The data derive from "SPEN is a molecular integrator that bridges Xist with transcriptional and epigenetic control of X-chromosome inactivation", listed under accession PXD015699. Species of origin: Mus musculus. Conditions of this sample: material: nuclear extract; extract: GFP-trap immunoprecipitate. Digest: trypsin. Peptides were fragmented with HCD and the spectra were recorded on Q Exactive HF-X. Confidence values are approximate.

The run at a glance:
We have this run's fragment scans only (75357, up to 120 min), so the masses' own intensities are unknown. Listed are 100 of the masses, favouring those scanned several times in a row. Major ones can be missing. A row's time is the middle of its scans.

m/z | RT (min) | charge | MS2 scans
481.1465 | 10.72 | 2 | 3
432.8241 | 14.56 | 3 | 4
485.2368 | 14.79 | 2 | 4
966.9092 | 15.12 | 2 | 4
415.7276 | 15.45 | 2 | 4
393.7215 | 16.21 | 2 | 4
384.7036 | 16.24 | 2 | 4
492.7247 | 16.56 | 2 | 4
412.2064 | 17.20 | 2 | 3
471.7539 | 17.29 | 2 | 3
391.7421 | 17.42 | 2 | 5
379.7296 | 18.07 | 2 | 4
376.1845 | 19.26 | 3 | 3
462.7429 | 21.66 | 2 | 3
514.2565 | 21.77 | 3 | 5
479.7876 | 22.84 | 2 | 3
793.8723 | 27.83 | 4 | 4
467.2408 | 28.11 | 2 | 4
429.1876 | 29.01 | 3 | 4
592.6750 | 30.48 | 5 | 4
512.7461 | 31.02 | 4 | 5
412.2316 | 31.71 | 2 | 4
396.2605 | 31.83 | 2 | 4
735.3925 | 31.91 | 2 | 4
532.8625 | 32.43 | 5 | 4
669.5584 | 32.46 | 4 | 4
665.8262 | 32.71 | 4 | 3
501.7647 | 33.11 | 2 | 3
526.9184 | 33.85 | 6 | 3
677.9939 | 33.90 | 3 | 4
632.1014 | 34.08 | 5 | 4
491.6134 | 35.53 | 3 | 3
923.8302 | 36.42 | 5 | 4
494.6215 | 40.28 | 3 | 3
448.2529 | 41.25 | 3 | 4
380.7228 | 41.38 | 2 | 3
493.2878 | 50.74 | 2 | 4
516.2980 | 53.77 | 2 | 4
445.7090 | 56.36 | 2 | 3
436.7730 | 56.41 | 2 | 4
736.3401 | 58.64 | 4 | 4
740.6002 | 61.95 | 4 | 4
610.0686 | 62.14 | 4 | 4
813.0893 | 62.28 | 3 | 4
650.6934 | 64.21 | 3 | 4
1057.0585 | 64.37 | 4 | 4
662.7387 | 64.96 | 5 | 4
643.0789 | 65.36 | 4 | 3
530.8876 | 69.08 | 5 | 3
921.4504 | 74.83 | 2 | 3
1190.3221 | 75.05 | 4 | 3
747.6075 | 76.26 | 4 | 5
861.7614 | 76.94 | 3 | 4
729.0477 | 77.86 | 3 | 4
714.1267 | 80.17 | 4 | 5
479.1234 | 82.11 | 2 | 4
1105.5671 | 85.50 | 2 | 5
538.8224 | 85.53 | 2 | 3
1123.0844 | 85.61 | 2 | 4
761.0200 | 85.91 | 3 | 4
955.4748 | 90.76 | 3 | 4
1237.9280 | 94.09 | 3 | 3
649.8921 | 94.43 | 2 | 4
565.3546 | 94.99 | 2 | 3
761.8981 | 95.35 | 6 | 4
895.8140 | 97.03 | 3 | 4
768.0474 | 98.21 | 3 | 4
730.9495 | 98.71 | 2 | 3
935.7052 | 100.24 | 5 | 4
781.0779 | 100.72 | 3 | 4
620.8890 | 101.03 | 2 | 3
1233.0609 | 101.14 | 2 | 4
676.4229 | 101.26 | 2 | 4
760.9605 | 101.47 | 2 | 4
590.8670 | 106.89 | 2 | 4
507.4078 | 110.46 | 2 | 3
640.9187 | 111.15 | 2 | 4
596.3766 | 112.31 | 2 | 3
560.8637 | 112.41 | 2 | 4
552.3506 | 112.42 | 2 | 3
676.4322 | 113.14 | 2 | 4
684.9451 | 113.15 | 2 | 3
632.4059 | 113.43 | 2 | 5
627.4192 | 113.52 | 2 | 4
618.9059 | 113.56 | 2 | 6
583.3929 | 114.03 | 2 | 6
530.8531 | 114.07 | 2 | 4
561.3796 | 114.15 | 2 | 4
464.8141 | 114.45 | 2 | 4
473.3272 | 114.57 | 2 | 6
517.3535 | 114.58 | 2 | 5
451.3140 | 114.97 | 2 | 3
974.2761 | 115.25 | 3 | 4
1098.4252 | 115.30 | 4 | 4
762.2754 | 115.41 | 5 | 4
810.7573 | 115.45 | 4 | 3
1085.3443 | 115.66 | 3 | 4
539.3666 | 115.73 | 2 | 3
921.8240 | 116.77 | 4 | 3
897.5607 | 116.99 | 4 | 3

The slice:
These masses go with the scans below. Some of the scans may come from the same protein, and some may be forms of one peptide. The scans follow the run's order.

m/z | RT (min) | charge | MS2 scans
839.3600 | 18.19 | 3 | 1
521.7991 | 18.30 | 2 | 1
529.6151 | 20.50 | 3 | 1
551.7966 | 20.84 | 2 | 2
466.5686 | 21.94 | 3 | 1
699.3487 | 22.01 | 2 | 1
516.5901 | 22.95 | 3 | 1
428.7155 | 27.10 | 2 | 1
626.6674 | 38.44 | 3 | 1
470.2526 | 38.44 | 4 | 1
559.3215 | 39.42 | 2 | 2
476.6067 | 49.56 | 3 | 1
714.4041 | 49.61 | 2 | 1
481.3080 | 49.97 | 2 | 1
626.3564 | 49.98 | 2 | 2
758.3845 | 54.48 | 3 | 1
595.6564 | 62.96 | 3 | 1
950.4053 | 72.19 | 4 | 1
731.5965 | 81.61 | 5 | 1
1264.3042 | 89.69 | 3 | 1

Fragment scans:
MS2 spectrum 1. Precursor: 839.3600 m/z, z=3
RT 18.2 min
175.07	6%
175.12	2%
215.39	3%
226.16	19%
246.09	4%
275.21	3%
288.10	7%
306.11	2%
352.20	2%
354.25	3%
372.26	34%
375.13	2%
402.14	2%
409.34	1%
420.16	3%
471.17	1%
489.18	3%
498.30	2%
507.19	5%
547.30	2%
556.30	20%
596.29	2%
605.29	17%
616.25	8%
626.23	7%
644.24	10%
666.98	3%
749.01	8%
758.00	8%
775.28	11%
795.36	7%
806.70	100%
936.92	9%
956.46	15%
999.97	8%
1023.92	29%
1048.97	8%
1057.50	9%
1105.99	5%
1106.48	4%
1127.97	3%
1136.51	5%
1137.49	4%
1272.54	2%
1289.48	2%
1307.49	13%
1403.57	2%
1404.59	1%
Top hit: SSMNSHMTQSTDNRQQSGS(ph)PKK, probability 0.95
Peak annotations:
mz,ion
175.07,b2
226.16,internal PK
246.09,internal MN
275.21,y2
288.10,b3-H2O
306.11,b3
354.25,y3-H2O
372.26,y3
402.14,b4-H2O
420.16,b4
489.18,b5-H2O
498.30,y5-H3PO4
507.19,b5
556.30,y10-H3PO4²⁺
596.29,y5
605.29,y10²⁺
616.25,a6
626.23,b6-H2O
644.24,b6
775.28,b7
806.70,parent-H3PO4³⁺
936.92,y16²⁺
956.46,y17-H3PO4²⁺
999.97,y18-H3PO4²⁺
1023.92,b19-H3PO4²⁺
1048.97,y18²⁺
1105.99,y19²⁺
1136.51,b21-H3PO4²⁺
1289.48,b12-H2O
1307.49,b12

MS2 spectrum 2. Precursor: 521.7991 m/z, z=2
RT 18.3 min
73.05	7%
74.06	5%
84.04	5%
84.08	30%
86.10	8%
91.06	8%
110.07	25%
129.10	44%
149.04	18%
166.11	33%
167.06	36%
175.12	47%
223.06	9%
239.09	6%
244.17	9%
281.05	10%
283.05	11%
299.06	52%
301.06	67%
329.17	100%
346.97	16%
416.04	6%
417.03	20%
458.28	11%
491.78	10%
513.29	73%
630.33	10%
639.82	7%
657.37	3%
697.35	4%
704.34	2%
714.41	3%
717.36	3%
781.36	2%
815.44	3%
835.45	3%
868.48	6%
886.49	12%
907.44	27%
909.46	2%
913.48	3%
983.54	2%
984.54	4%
Top hit: RAGKPFGPGR, probability 0.99
Peak annotations:
mz,ion
84.08,Imm-K-NH3
175.12,y1
513.29,parent-NH3²⁺
630.33,y6
657.37,b6
714.41,b7
815.44,y8
868.48,b9
886.49,y9

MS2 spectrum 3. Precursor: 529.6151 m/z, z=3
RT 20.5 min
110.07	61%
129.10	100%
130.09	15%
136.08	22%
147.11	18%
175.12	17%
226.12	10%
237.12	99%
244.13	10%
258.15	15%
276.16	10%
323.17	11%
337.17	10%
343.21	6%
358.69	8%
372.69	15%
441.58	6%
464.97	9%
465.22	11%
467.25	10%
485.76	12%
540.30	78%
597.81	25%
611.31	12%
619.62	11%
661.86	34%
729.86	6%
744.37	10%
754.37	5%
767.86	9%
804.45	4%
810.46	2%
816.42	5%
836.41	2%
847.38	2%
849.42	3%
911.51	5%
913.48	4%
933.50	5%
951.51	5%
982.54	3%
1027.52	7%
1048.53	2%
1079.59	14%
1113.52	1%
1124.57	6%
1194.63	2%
Top hit: TYKDPATLRQHEK, probability 0.99
Peak annotations:
mz,ion
110.07,Imm-H
129.10,y1-H2O
130.09,y1-NH3
136.08,Imm-Y
147.11,y1
237.12,a2
244.13,internal KD
258.15,y2-H2O
276.16,y2
540.30,y9²⁺
597.81,y10²⁺
661.86,y11²⁺
810.46,y6
911.51,y7
982.54,y8
1079.59,y9
1194.63,y10

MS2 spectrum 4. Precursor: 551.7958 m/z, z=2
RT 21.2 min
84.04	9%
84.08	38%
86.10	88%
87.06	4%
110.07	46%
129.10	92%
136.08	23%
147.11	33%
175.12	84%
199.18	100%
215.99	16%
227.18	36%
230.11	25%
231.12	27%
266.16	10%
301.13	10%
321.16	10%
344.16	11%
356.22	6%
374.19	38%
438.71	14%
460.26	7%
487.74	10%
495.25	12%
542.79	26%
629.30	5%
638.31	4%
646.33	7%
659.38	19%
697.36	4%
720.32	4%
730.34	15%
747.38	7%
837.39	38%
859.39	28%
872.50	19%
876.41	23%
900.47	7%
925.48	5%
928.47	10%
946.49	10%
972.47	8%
Top hit: LIETGERER, probability 0.99
Peak annotations:
mz,ion
84.04,Imm-E-H2O
86.10,Imm-L/I
175.12,y1
199.18,a2
227.18,b2
356.22,b3
374.19,y6²⁺
438.71,y7²⁺
460.26,y3
495.25,y8²⁺
542.79,parent-H2O²⁺
629.30,y5-NH3
646.33,y5
730.34,y6-NH3
747.38,y6
859.39,y7-NH3
876.41,y7
900.47,a8
928.47,b8
972.47,y8-NH3

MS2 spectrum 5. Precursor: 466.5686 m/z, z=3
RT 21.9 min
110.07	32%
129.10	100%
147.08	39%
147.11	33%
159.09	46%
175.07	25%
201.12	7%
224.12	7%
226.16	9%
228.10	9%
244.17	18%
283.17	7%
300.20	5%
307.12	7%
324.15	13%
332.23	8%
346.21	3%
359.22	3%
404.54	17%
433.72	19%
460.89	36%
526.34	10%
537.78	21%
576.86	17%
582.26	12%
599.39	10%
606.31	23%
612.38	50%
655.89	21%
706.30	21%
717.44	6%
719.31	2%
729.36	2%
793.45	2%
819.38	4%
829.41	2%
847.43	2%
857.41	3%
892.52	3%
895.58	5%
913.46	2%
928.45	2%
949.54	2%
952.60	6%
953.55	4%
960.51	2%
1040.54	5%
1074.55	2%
Top hit: WHNLSREEQAK, probability 0.99
Peak annotations:
mz,ion
110.07,Imm-H
129.10,y1-H2O
147.11,y1
159.09,Imm-W
201.12,y2-NH3
324.15,b2
346.21,y3
404.54,y10³⁺
460.89,parent-NH3³⁺
537.78,y9²⁺
582.26,b9-NH3²⁺
606.31,y10²⁺
829.41,y7-H2O
847.43,y7
960.51,y8
1074.55,y9

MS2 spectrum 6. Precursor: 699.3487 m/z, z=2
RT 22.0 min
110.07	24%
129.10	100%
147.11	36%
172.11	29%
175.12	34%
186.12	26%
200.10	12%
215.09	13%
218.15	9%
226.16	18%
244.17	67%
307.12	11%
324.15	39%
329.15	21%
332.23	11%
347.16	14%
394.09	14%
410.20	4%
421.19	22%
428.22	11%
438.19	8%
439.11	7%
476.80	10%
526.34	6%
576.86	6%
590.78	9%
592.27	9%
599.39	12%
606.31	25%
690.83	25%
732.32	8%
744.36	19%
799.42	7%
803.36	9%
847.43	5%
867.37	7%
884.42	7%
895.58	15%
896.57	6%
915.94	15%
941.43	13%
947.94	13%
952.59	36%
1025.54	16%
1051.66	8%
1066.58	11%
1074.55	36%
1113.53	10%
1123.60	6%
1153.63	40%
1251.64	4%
The same neutral mass as scan 5, in a different charge state and at about the same time. Recurring here: scan 5's b2, y1, y7, y9 and y10²⁺.
Top hit: WHNLSREEQAK, probability 0.99
Peak annotations:
mz,ion
110.07,Imm-H
129.10,y1-H2O
147.11,y1
218.15,y2
324.15,b2
329.15,internal EQA
438.19,b3
590.78,b9²⁺
606.31,y10²⁺
847.43,y7
1074.55,y9
Another precursor seems to contribute: SSATVGPKAPAVGKK (2+, m/z 699.41): y3 332.23, b4 347.16, y6 599.39, y9 895.58, y10 952.59, y11 1051.66, b12 1066.58, b13 1123.60

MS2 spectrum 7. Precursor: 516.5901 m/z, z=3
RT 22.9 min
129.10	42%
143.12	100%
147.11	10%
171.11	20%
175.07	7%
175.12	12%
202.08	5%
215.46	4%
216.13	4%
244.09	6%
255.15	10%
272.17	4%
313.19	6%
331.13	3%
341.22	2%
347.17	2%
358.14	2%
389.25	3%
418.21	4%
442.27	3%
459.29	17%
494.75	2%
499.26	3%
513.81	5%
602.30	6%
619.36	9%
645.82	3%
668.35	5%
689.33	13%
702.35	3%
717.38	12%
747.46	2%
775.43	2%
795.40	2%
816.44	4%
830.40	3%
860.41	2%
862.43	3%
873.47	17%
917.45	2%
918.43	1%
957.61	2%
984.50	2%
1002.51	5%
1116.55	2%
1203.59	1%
Top hit: GISSSNEGVEEPSKK, probability 0.99
Peak annotations:
mz,ion
129.10,y1-H2O
143.12,a2
147.11,y1
171.11,b2
175.07,internal SS
202.08,internal SN
216.13,internal SK
244.09,internal NE
313.19,internal PSK
331.13,internal SNE
459.29,y4
602.30,y11²⁺
645.82,y12²⁺
689.33,y13²⁺
717.38,y6
816.44,y7
873.47,y8
984.50,y9-H2O
1002.51,y9
1116.55,y10
1203.59,y11

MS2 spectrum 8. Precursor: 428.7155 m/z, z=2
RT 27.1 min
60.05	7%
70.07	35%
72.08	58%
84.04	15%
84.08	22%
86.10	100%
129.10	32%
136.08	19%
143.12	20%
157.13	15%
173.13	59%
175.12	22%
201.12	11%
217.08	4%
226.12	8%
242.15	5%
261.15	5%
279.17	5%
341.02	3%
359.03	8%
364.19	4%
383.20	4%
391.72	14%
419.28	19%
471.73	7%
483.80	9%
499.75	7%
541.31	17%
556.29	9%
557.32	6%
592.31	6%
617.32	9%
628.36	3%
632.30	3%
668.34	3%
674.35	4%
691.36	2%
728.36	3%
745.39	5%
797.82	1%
Top hit: no reliable match

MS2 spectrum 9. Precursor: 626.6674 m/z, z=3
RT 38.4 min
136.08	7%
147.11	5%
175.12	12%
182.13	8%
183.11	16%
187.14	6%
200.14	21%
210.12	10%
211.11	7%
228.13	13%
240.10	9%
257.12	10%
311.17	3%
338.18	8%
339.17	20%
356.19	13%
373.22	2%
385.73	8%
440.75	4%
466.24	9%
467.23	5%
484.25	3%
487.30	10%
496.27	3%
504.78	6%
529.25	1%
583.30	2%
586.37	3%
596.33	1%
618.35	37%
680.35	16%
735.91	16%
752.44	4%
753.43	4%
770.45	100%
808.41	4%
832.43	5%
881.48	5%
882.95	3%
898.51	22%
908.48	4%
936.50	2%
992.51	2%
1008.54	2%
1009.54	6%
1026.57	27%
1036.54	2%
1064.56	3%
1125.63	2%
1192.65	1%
Top hit: LTNEDIKQKQPFFNR, probability 0.90
Peak annotations:
mz,ion
175.12,y1
187.14,a2
311.17,b3-H2O
583.30,y4
680.35,y5
808.41,y6
832.43,y13²⁺
882.95,y14²⁺
936.50,y7
1064.56,y8
1192.65,y9
Another precursor seems to contribute: QVQQPSVAQLR (2+, m/z 627.35): b2 228.13, b3 356.19, b4 484.25, y4 487.30, y7 770.45, y8 898.51, y9 1026.57, y10 1125.63

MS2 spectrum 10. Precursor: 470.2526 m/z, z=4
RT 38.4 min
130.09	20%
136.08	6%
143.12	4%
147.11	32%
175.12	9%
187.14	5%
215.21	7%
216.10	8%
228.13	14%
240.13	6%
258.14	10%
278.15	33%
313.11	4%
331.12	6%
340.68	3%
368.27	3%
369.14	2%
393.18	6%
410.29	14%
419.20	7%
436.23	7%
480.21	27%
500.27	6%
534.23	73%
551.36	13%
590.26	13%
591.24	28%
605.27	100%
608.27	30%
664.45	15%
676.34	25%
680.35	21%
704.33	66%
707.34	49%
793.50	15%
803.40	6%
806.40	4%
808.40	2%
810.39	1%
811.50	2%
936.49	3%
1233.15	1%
The same neutral mass as scan 9, in a different charge state and at about the same time. The peaks in common include that scan's y1, y5, y6 and y7.
Top hit: LTNEDIKQKQPFFNR, probability 0.90
Peak annotations:
mz,ion
175.12,y1
187.14,a2
340.68,y5²⁺
419.20,y3-NH3
436.23,y3
680.35,y5
808.40,y6
936.49,y7
Another precursor seems to contribute: RFDDAVVQSDMK (3+, m/z 470.89): y1 147.11, y2 278.15, y3 393.18, y4 480.21, b4 534.23, b5 605.27, y5 608.27, b6 704.33, y6 707.34, b7 803.40, y7 806.40

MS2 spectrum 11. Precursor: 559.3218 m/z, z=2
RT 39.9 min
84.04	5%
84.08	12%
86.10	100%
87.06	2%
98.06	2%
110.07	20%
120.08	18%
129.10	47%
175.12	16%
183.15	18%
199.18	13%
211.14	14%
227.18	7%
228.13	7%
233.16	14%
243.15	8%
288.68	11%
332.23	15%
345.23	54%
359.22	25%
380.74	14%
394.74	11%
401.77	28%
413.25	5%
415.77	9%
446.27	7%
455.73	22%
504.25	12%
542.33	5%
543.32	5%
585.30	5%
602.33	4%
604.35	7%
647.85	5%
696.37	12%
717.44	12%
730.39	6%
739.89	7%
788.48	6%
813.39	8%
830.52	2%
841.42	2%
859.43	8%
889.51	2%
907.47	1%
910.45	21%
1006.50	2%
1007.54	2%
Top hit: no peptide assigned

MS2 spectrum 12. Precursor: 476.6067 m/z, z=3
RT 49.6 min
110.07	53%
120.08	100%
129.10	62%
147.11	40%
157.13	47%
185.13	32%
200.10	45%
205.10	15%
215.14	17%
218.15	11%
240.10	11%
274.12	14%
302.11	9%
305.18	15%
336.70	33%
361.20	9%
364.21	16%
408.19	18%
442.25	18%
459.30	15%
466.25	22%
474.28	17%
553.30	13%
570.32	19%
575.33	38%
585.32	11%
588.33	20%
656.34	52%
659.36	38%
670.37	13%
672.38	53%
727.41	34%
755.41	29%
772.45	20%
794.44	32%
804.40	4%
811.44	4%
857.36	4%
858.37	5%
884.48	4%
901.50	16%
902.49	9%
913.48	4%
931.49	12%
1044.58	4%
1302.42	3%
Top hit: AQLALHSAAFLSAK, probability 0.99
Peak annotations:
mz,ion
110.07,Imm-H
120.08,Imm-F
129.10,y1-H2O
147.11,y1
200.10,b2
218.15,y2
305.18,y3
361.20,b7²⁺
466.25,y9²⁺
670.37,y13-NH3²⁺
794.44,y8
913.48,y9-H2O
931.49,y9
1044.58,y10

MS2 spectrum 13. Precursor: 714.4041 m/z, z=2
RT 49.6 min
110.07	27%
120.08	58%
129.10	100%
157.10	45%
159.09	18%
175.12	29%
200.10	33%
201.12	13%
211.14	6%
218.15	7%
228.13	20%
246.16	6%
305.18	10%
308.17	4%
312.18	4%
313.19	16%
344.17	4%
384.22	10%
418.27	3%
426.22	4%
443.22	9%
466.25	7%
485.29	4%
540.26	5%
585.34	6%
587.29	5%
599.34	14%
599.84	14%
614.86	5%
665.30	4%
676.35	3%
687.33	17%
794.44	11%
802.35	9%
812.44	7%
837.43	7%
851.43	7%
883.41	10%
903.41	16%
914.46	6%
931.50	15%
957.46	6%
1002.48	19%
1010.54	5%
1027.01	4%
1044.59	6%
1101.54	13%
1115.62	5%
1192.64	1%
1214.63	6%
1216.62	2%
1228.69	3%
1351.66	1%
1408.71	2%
Same neutral mass as scan 12, in a different charge state and at about the same time. The peaks in common include scan 12's b2, y2, y3, y8, y9, y9²⁺ and y10.
Top hit: AQLALHSAAFLSAK, probability 0.99
Peak annotations:
mz,ion
110.07,Imm-H
120.08,Imm-F
129.10,y1-H2O
200.10,b2
201.12,y2-NH3
218.15,y2
305.18,y3
313.19,b3
384.22,b4
418.27,y4
466.25,y9²⁺
614.86,y12²⁺
794.44,y8
931.50,y9
1010.54,b10
1044.59,y10
1115.62,y11
1192.64,b12-H2O
Another precursor seems to contribute: GVAFNNEGHLVVTDFNNHR (3+, m/z 714.02): b2 157.10, y1 175.12, b3 228.13, y2 312.18, y3 426.22, y4 540.26, y5 687.33, y7 903.41, y8 1002.48, y9 1101.54, y10 1214.63, y12 1408.71

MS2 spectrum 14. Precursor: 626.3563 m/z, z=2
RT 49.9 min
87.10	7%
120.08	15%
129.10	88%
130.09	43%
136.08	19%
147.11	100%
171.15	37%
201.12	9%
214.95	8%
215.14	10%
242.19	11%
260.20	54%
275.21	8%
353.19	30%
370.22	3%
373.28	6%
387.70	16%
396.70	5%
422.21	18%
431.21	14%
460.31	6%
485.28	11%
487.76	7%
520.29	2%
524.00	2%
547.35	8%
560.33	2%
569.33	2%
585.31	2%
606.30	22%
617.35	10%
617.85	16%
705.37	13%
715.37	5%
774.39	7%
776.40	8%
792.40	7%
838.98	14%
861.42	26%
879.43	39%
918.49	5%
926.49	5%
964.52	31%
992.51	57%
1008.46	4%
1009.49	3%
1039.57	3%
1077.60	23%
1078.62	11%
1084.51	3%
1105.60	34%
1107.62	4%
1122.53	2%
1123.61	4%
Top hit: RGSASFVSSLLK, probability 0.99
Peak annotations:
mz,ion
120.08,Imm-F
129.10,y1-H2O
130.09,y1-NH3
147.11,y1
201.12,internal SL
242.19,y2-H2O
260.20,y2
353.19,b7²⁺
373.28,y3
387.70,b8-H2O²⁺
396.70,b8²⁺
431.21,b9-H2O²⁺
460.31,y4
487.76,b10-H2O²⁺
547.35,y5
606.30,b6
617.35,parent-H2O²⁺
705.37,b7
774.39,b8-H2O
792.40,b8
861.42,b9-H2O
879.43,b9
964.52,a10
992.51,b10
1077.60,y11-H2O
1105.60,b11

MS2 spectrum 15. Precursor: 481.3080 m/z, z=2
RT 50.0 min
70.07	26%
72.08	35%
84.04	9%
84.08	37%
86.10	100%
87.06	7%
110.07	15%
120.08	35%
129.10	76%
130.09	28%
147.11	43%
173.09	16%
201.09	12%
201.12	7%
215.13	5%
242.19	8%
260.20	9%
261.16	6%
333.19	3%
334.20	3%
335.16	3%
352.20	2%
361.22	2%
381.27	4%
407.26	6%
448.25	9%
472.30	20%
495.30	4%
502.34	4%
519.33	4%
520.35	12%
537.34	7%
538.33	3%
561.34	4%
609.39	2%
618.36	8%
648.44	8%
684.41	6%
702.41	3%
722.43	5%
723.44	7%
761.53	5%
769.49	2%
Top hit: EALKLFLK, probability 0.99
Peak annotations:
mz,ion
84.04,Imm-E-H2O
84.08,Imm-K-NH3
86.10,Imm-L/I
120.08,Imm-F
129.10,y1-H2O
130.09,y1-NH3
147.11,y1
173.09,a2
201.09,b2
242.19,y2-H2O
260.20,y2
261.16,internal LF
381.27,y6²⁺
407.26,y3
472.30,parent-H2O²⁺
502.34,y4-H2O
520.35,y4
537.34,b5-H2O
538.33,b5-NH3
648.44,y5
684.41,b6-H2O
761.53,y6

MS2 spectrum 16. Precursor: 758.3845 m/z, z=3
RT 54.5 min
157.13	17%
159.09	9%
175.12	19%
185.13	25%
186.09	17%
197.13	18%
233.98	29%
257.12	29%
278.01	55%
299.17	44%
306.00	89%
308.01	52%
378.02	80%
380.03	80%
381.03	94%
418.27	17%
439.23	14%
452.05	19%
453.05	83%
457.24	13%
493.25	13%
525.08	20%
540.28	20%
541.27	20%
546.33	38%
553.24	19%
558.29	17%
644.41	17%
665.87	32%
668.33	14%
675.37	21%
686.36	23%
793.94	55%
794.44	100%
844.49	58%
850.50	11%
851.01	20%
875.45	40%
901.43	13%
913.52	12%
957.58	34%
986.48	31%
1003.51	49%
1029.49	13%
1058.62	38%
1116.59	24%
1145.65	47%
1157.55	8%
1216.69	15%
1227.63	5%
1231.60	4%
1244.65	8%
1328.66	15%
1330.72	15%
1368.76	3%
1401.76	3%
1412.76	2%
Top hit: QLSQTQSQQQIQEAEGALASK, probability 0.99
Peak annotations:
mz,ion
418.27,y4
439.23,b4-H2O
457.24,b4
493.25,y10-H2O²⁺
540.28,b5-H2O
541.27,b5-NH3
546.33,y6
558.29,b5
668.33,b6-H2O
675.37,y7
686.36,b6
875.45,y9
901.43,b8
986.48,y10-NH3
1003.51,y10
1029.49,b9
1116.59,y11
1157.55,b10
1227.63,y12-NH3
1244.65,y12

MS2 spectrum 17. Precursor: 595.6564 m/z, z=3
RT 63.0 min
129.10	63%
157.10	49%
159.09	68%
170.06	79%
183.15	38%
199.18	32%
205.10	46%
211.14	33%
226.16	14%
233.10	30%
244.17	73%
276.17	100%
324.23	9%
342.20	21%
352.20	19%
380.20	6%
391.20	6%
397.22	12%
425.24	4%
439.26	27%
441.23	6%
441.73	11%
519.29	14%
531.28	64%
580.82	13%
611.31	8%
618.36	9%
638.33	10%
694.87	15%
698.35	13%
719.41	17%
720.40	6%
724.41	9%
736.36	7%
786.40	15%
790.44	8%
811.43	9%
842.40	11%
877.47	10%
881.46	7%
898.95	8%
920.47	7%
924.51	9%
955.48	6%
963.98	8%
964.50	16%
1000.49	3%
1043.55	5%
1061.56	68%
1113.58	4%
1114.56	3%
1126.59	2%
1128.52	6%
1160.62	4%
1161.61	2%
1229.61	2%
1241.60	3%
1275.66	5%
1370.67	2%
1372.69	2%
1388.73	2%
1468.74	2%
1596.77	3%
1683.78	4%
Top hit: WPLLDVPSSATVKDTR, probability 0.99
Peak annotations:
mz,ion
159.09,Imm-W
276.17,y2
324.23,internal PLL
342.20,internal LLD
391.20,y3
397.22,b3
439.26,internal PLLD
519.29,y4
531.28,y10²⁺
580.82,y11²⁺
618.36,y5
638.33,y12²⁺
694.87,y13²⁺
719.41,y6
724.41,b6
790.44,y7
877.47,y8
964.50,y9
1043.55,y10-H2O
1061.56,y10
1160.62,y11
1275.66,y12
1388.73,y13

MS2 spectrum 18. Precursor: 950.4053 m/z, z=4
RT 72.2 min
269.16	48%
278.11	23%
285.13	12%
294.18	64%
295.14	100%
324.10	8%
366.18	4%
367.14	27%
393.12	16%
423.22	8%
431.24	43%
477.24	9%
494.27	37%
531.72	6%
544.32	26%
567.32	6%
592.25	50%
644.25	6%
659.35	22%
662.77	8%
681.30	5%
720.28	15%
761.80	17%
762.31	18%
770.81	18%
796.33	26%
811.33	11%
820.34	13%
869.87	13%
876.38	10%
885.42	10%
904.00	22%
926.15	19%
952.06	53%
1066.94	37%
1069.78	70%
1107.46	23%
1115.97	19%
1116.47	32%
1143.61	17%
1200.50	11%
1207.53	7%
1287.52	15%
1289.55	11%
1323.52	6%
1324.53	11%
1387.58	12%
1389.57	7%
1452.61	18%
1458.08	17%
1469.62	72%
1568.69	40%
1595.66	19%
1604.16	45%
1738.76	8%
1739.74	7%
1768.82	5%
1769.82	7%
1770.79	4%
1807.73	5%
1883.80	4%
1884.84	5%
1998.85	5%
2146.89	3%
Top hit: unidentified

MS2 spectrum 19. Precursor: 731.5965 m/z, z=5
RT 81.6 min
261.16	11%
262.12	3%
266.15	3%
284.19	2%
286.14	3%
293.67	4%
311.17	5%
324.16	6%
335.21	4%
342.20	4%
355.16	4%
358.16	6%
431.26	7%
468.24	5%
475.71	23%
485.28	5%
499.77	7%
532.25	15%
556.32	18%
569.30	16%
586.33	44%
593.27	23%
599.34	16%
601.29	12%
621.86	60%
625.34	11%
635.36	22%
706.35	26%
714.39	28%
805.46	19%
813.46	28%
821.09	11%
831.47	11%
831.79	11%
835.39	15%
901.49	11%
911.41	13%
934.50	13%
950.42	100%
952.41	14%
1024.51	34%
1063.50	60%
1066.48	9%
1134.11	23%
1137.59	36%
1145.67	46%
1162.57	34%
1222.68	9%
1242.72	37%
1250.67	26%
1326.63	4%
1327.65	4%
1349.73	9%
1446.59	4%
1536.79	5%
Top hit: YRGSEIEDLVLLDEEARPVNLPPALKHPQELL, probability 0.90
Peak annotations:
mz,ion
266.15,internal PPA
311.17,internal PVN
342.20,internal LLD
355.16,internal PQE
358.16,internal IED
468.24,internal PQEL
475.71,b8²⁺
532.25,b9²⁺
593.27,b5
599.34,y5
621.86,y11²⁺
706.35,b6
831.47,y22³⁺
835.39,b7
950.42,b8
1063.50,b9
1145.67,y10
1162.57,b10
1242.72,y11

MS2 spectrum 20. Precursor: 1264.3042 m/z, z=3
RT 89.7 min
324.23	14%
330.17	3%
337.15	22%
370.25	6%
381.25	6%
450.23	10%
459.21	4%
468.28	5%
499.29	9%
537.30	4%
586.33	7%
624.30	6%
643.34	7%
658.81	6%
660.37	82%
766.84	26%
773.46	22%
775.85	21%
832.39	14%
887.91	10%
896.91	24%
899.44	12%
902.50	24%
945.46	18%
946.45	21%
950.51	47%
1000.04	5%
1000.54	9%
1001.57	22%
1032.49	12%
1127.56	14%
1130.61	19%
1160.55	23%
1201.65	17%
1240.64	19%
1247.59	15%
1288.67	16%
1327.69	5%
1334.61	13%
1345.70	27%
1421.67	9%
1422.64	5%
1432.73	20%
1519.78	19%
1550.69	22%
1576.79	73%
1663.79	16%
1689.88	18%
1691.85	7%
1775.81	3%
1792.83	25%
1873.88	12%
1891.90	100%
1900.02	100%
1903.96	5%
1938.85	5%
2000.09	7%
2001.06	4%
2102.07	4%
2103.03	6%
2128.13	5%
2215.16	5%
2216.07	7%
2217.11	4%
Top hit: KGALEGSSGSASQSSSEIEVPLLGSSGSAEVELPLLSCK, probability 0.99
Peak annotations:
mz,ion
324.23,internal PLL
330.17,internal SEI
337.15,y3
370.25,b4
381.25,internal PLLG
450.23,y4
459.21,internal SEIE
468.28,internal PLLGS
499.29,b5
624.30,b14²⁺
643.34,b7
658.81,b15-H2O²⁺
660.37,y6
766.84,b17-H2O²⁺
773.46,y7
775.85,b17²⁺
832.39,b18²⁺
887.91,b19-H2O²⁺
896.91,b19²⁺
902.50,y8
945.46,b11
946.45,b20²⁺
950.51,y19²⁺
1000.04,y20²⁺
1000.54,y20²⁺ 13C
1001.57,y9
1032.49,b12
1127.56,b24-H2O²⁺
1130.61,y10
1160.55,b13
1201.65,y11
1247.59,b14
1288.67,y12
1327.69,y13-H2O
1334.61,b15
1345.70,y13
1421.67,b16
1432.73,y14
1519.78,y15
1550.69,b17
1576.79,y16
1663.79,b18
1689.88,y17
1775.81,b19-NH3
1792.83,b19
1873.88,b20-H2O
1891.90,b20
1900.02,y19
2128.13,y21

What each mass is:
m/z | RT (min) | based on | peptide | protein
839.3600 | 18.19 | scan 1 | SSMNSHMTQSTDNRQQSGS(ph)PKK | Cdkn2aip
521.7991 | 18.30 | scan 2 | RAGKPFGPGR | Hic2
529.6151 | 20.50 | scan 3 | TYKDPATLRQHEK | Hic2
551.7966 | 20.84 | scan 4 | LIETGERER | Eny2
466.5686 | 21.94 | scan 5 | WHNLSREEQAK | Tcf7l1
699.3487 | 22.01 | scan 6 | WHNLSREEQAK | Tcf7l1
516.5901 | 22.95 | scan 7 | GISSSNEGVEEPSKK | Cdkn2aip
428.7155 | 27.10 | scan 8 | not assigned | -
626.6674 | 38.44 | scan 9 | LTNEDIKQKQPFFNR | Cdkn2aip
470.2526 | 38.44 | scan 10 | LTNEDIKQKQPFFNR | Cdkn2aip
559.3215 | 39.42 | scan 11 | not assigned | -
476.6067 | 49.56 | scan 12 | AQLALHSAAFLSAK | Tcf7l1
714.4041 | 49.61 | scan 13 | AQLALHSAAFLSAK | Tcf7l1
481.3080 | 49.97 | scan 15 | EALKLFLK | Cdkn2aip
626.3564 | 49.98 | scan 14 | RGSASFVSSLLK | Cdkn2aip
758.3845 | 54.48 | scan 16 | QLSQTQSQQQIQEAEGALASK | Tcf7l1
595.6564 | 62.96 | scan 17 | WPLLDVPSSATVKDTR | Tcf7l1
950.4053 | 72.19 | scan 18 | not assigned | -
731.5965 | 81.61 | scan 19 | YRGSEIEDLVLLDEEARPVNLPPALKHPQELL | Cdkn2aip
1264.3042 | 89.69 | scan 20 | KGALEGSSGSASQSSSEIEVPLLGSSGSAEVELPLLSCK | Cdkn2aip

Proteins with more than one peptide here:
- Scans 1, 7, 9, 10, 14, 15, 19 and 20: 7 peptides of CDKN2A-interacting protein (Cdkn2aip, Q8BI72). These scans cover residues 122-136, 232-303, 411-425, 513-520 and 532-563 of its 563 residues.
- Scans 2 and 3: 2 peptides of Hypermethylated in cancer 2 protein (Hic2, Q9JLZ6). These scans cover residues 141-150 and 517-529 of its 619 residues.
- Scans 5, 6, 12, 13, 16 and 17: 4 peptides of Transcription factor 7-like 1 (Tcf7l1, Q9Z1J1). These scans cover residues 150-165, 380-390, 426-446 and 509-522 of its 584 residues.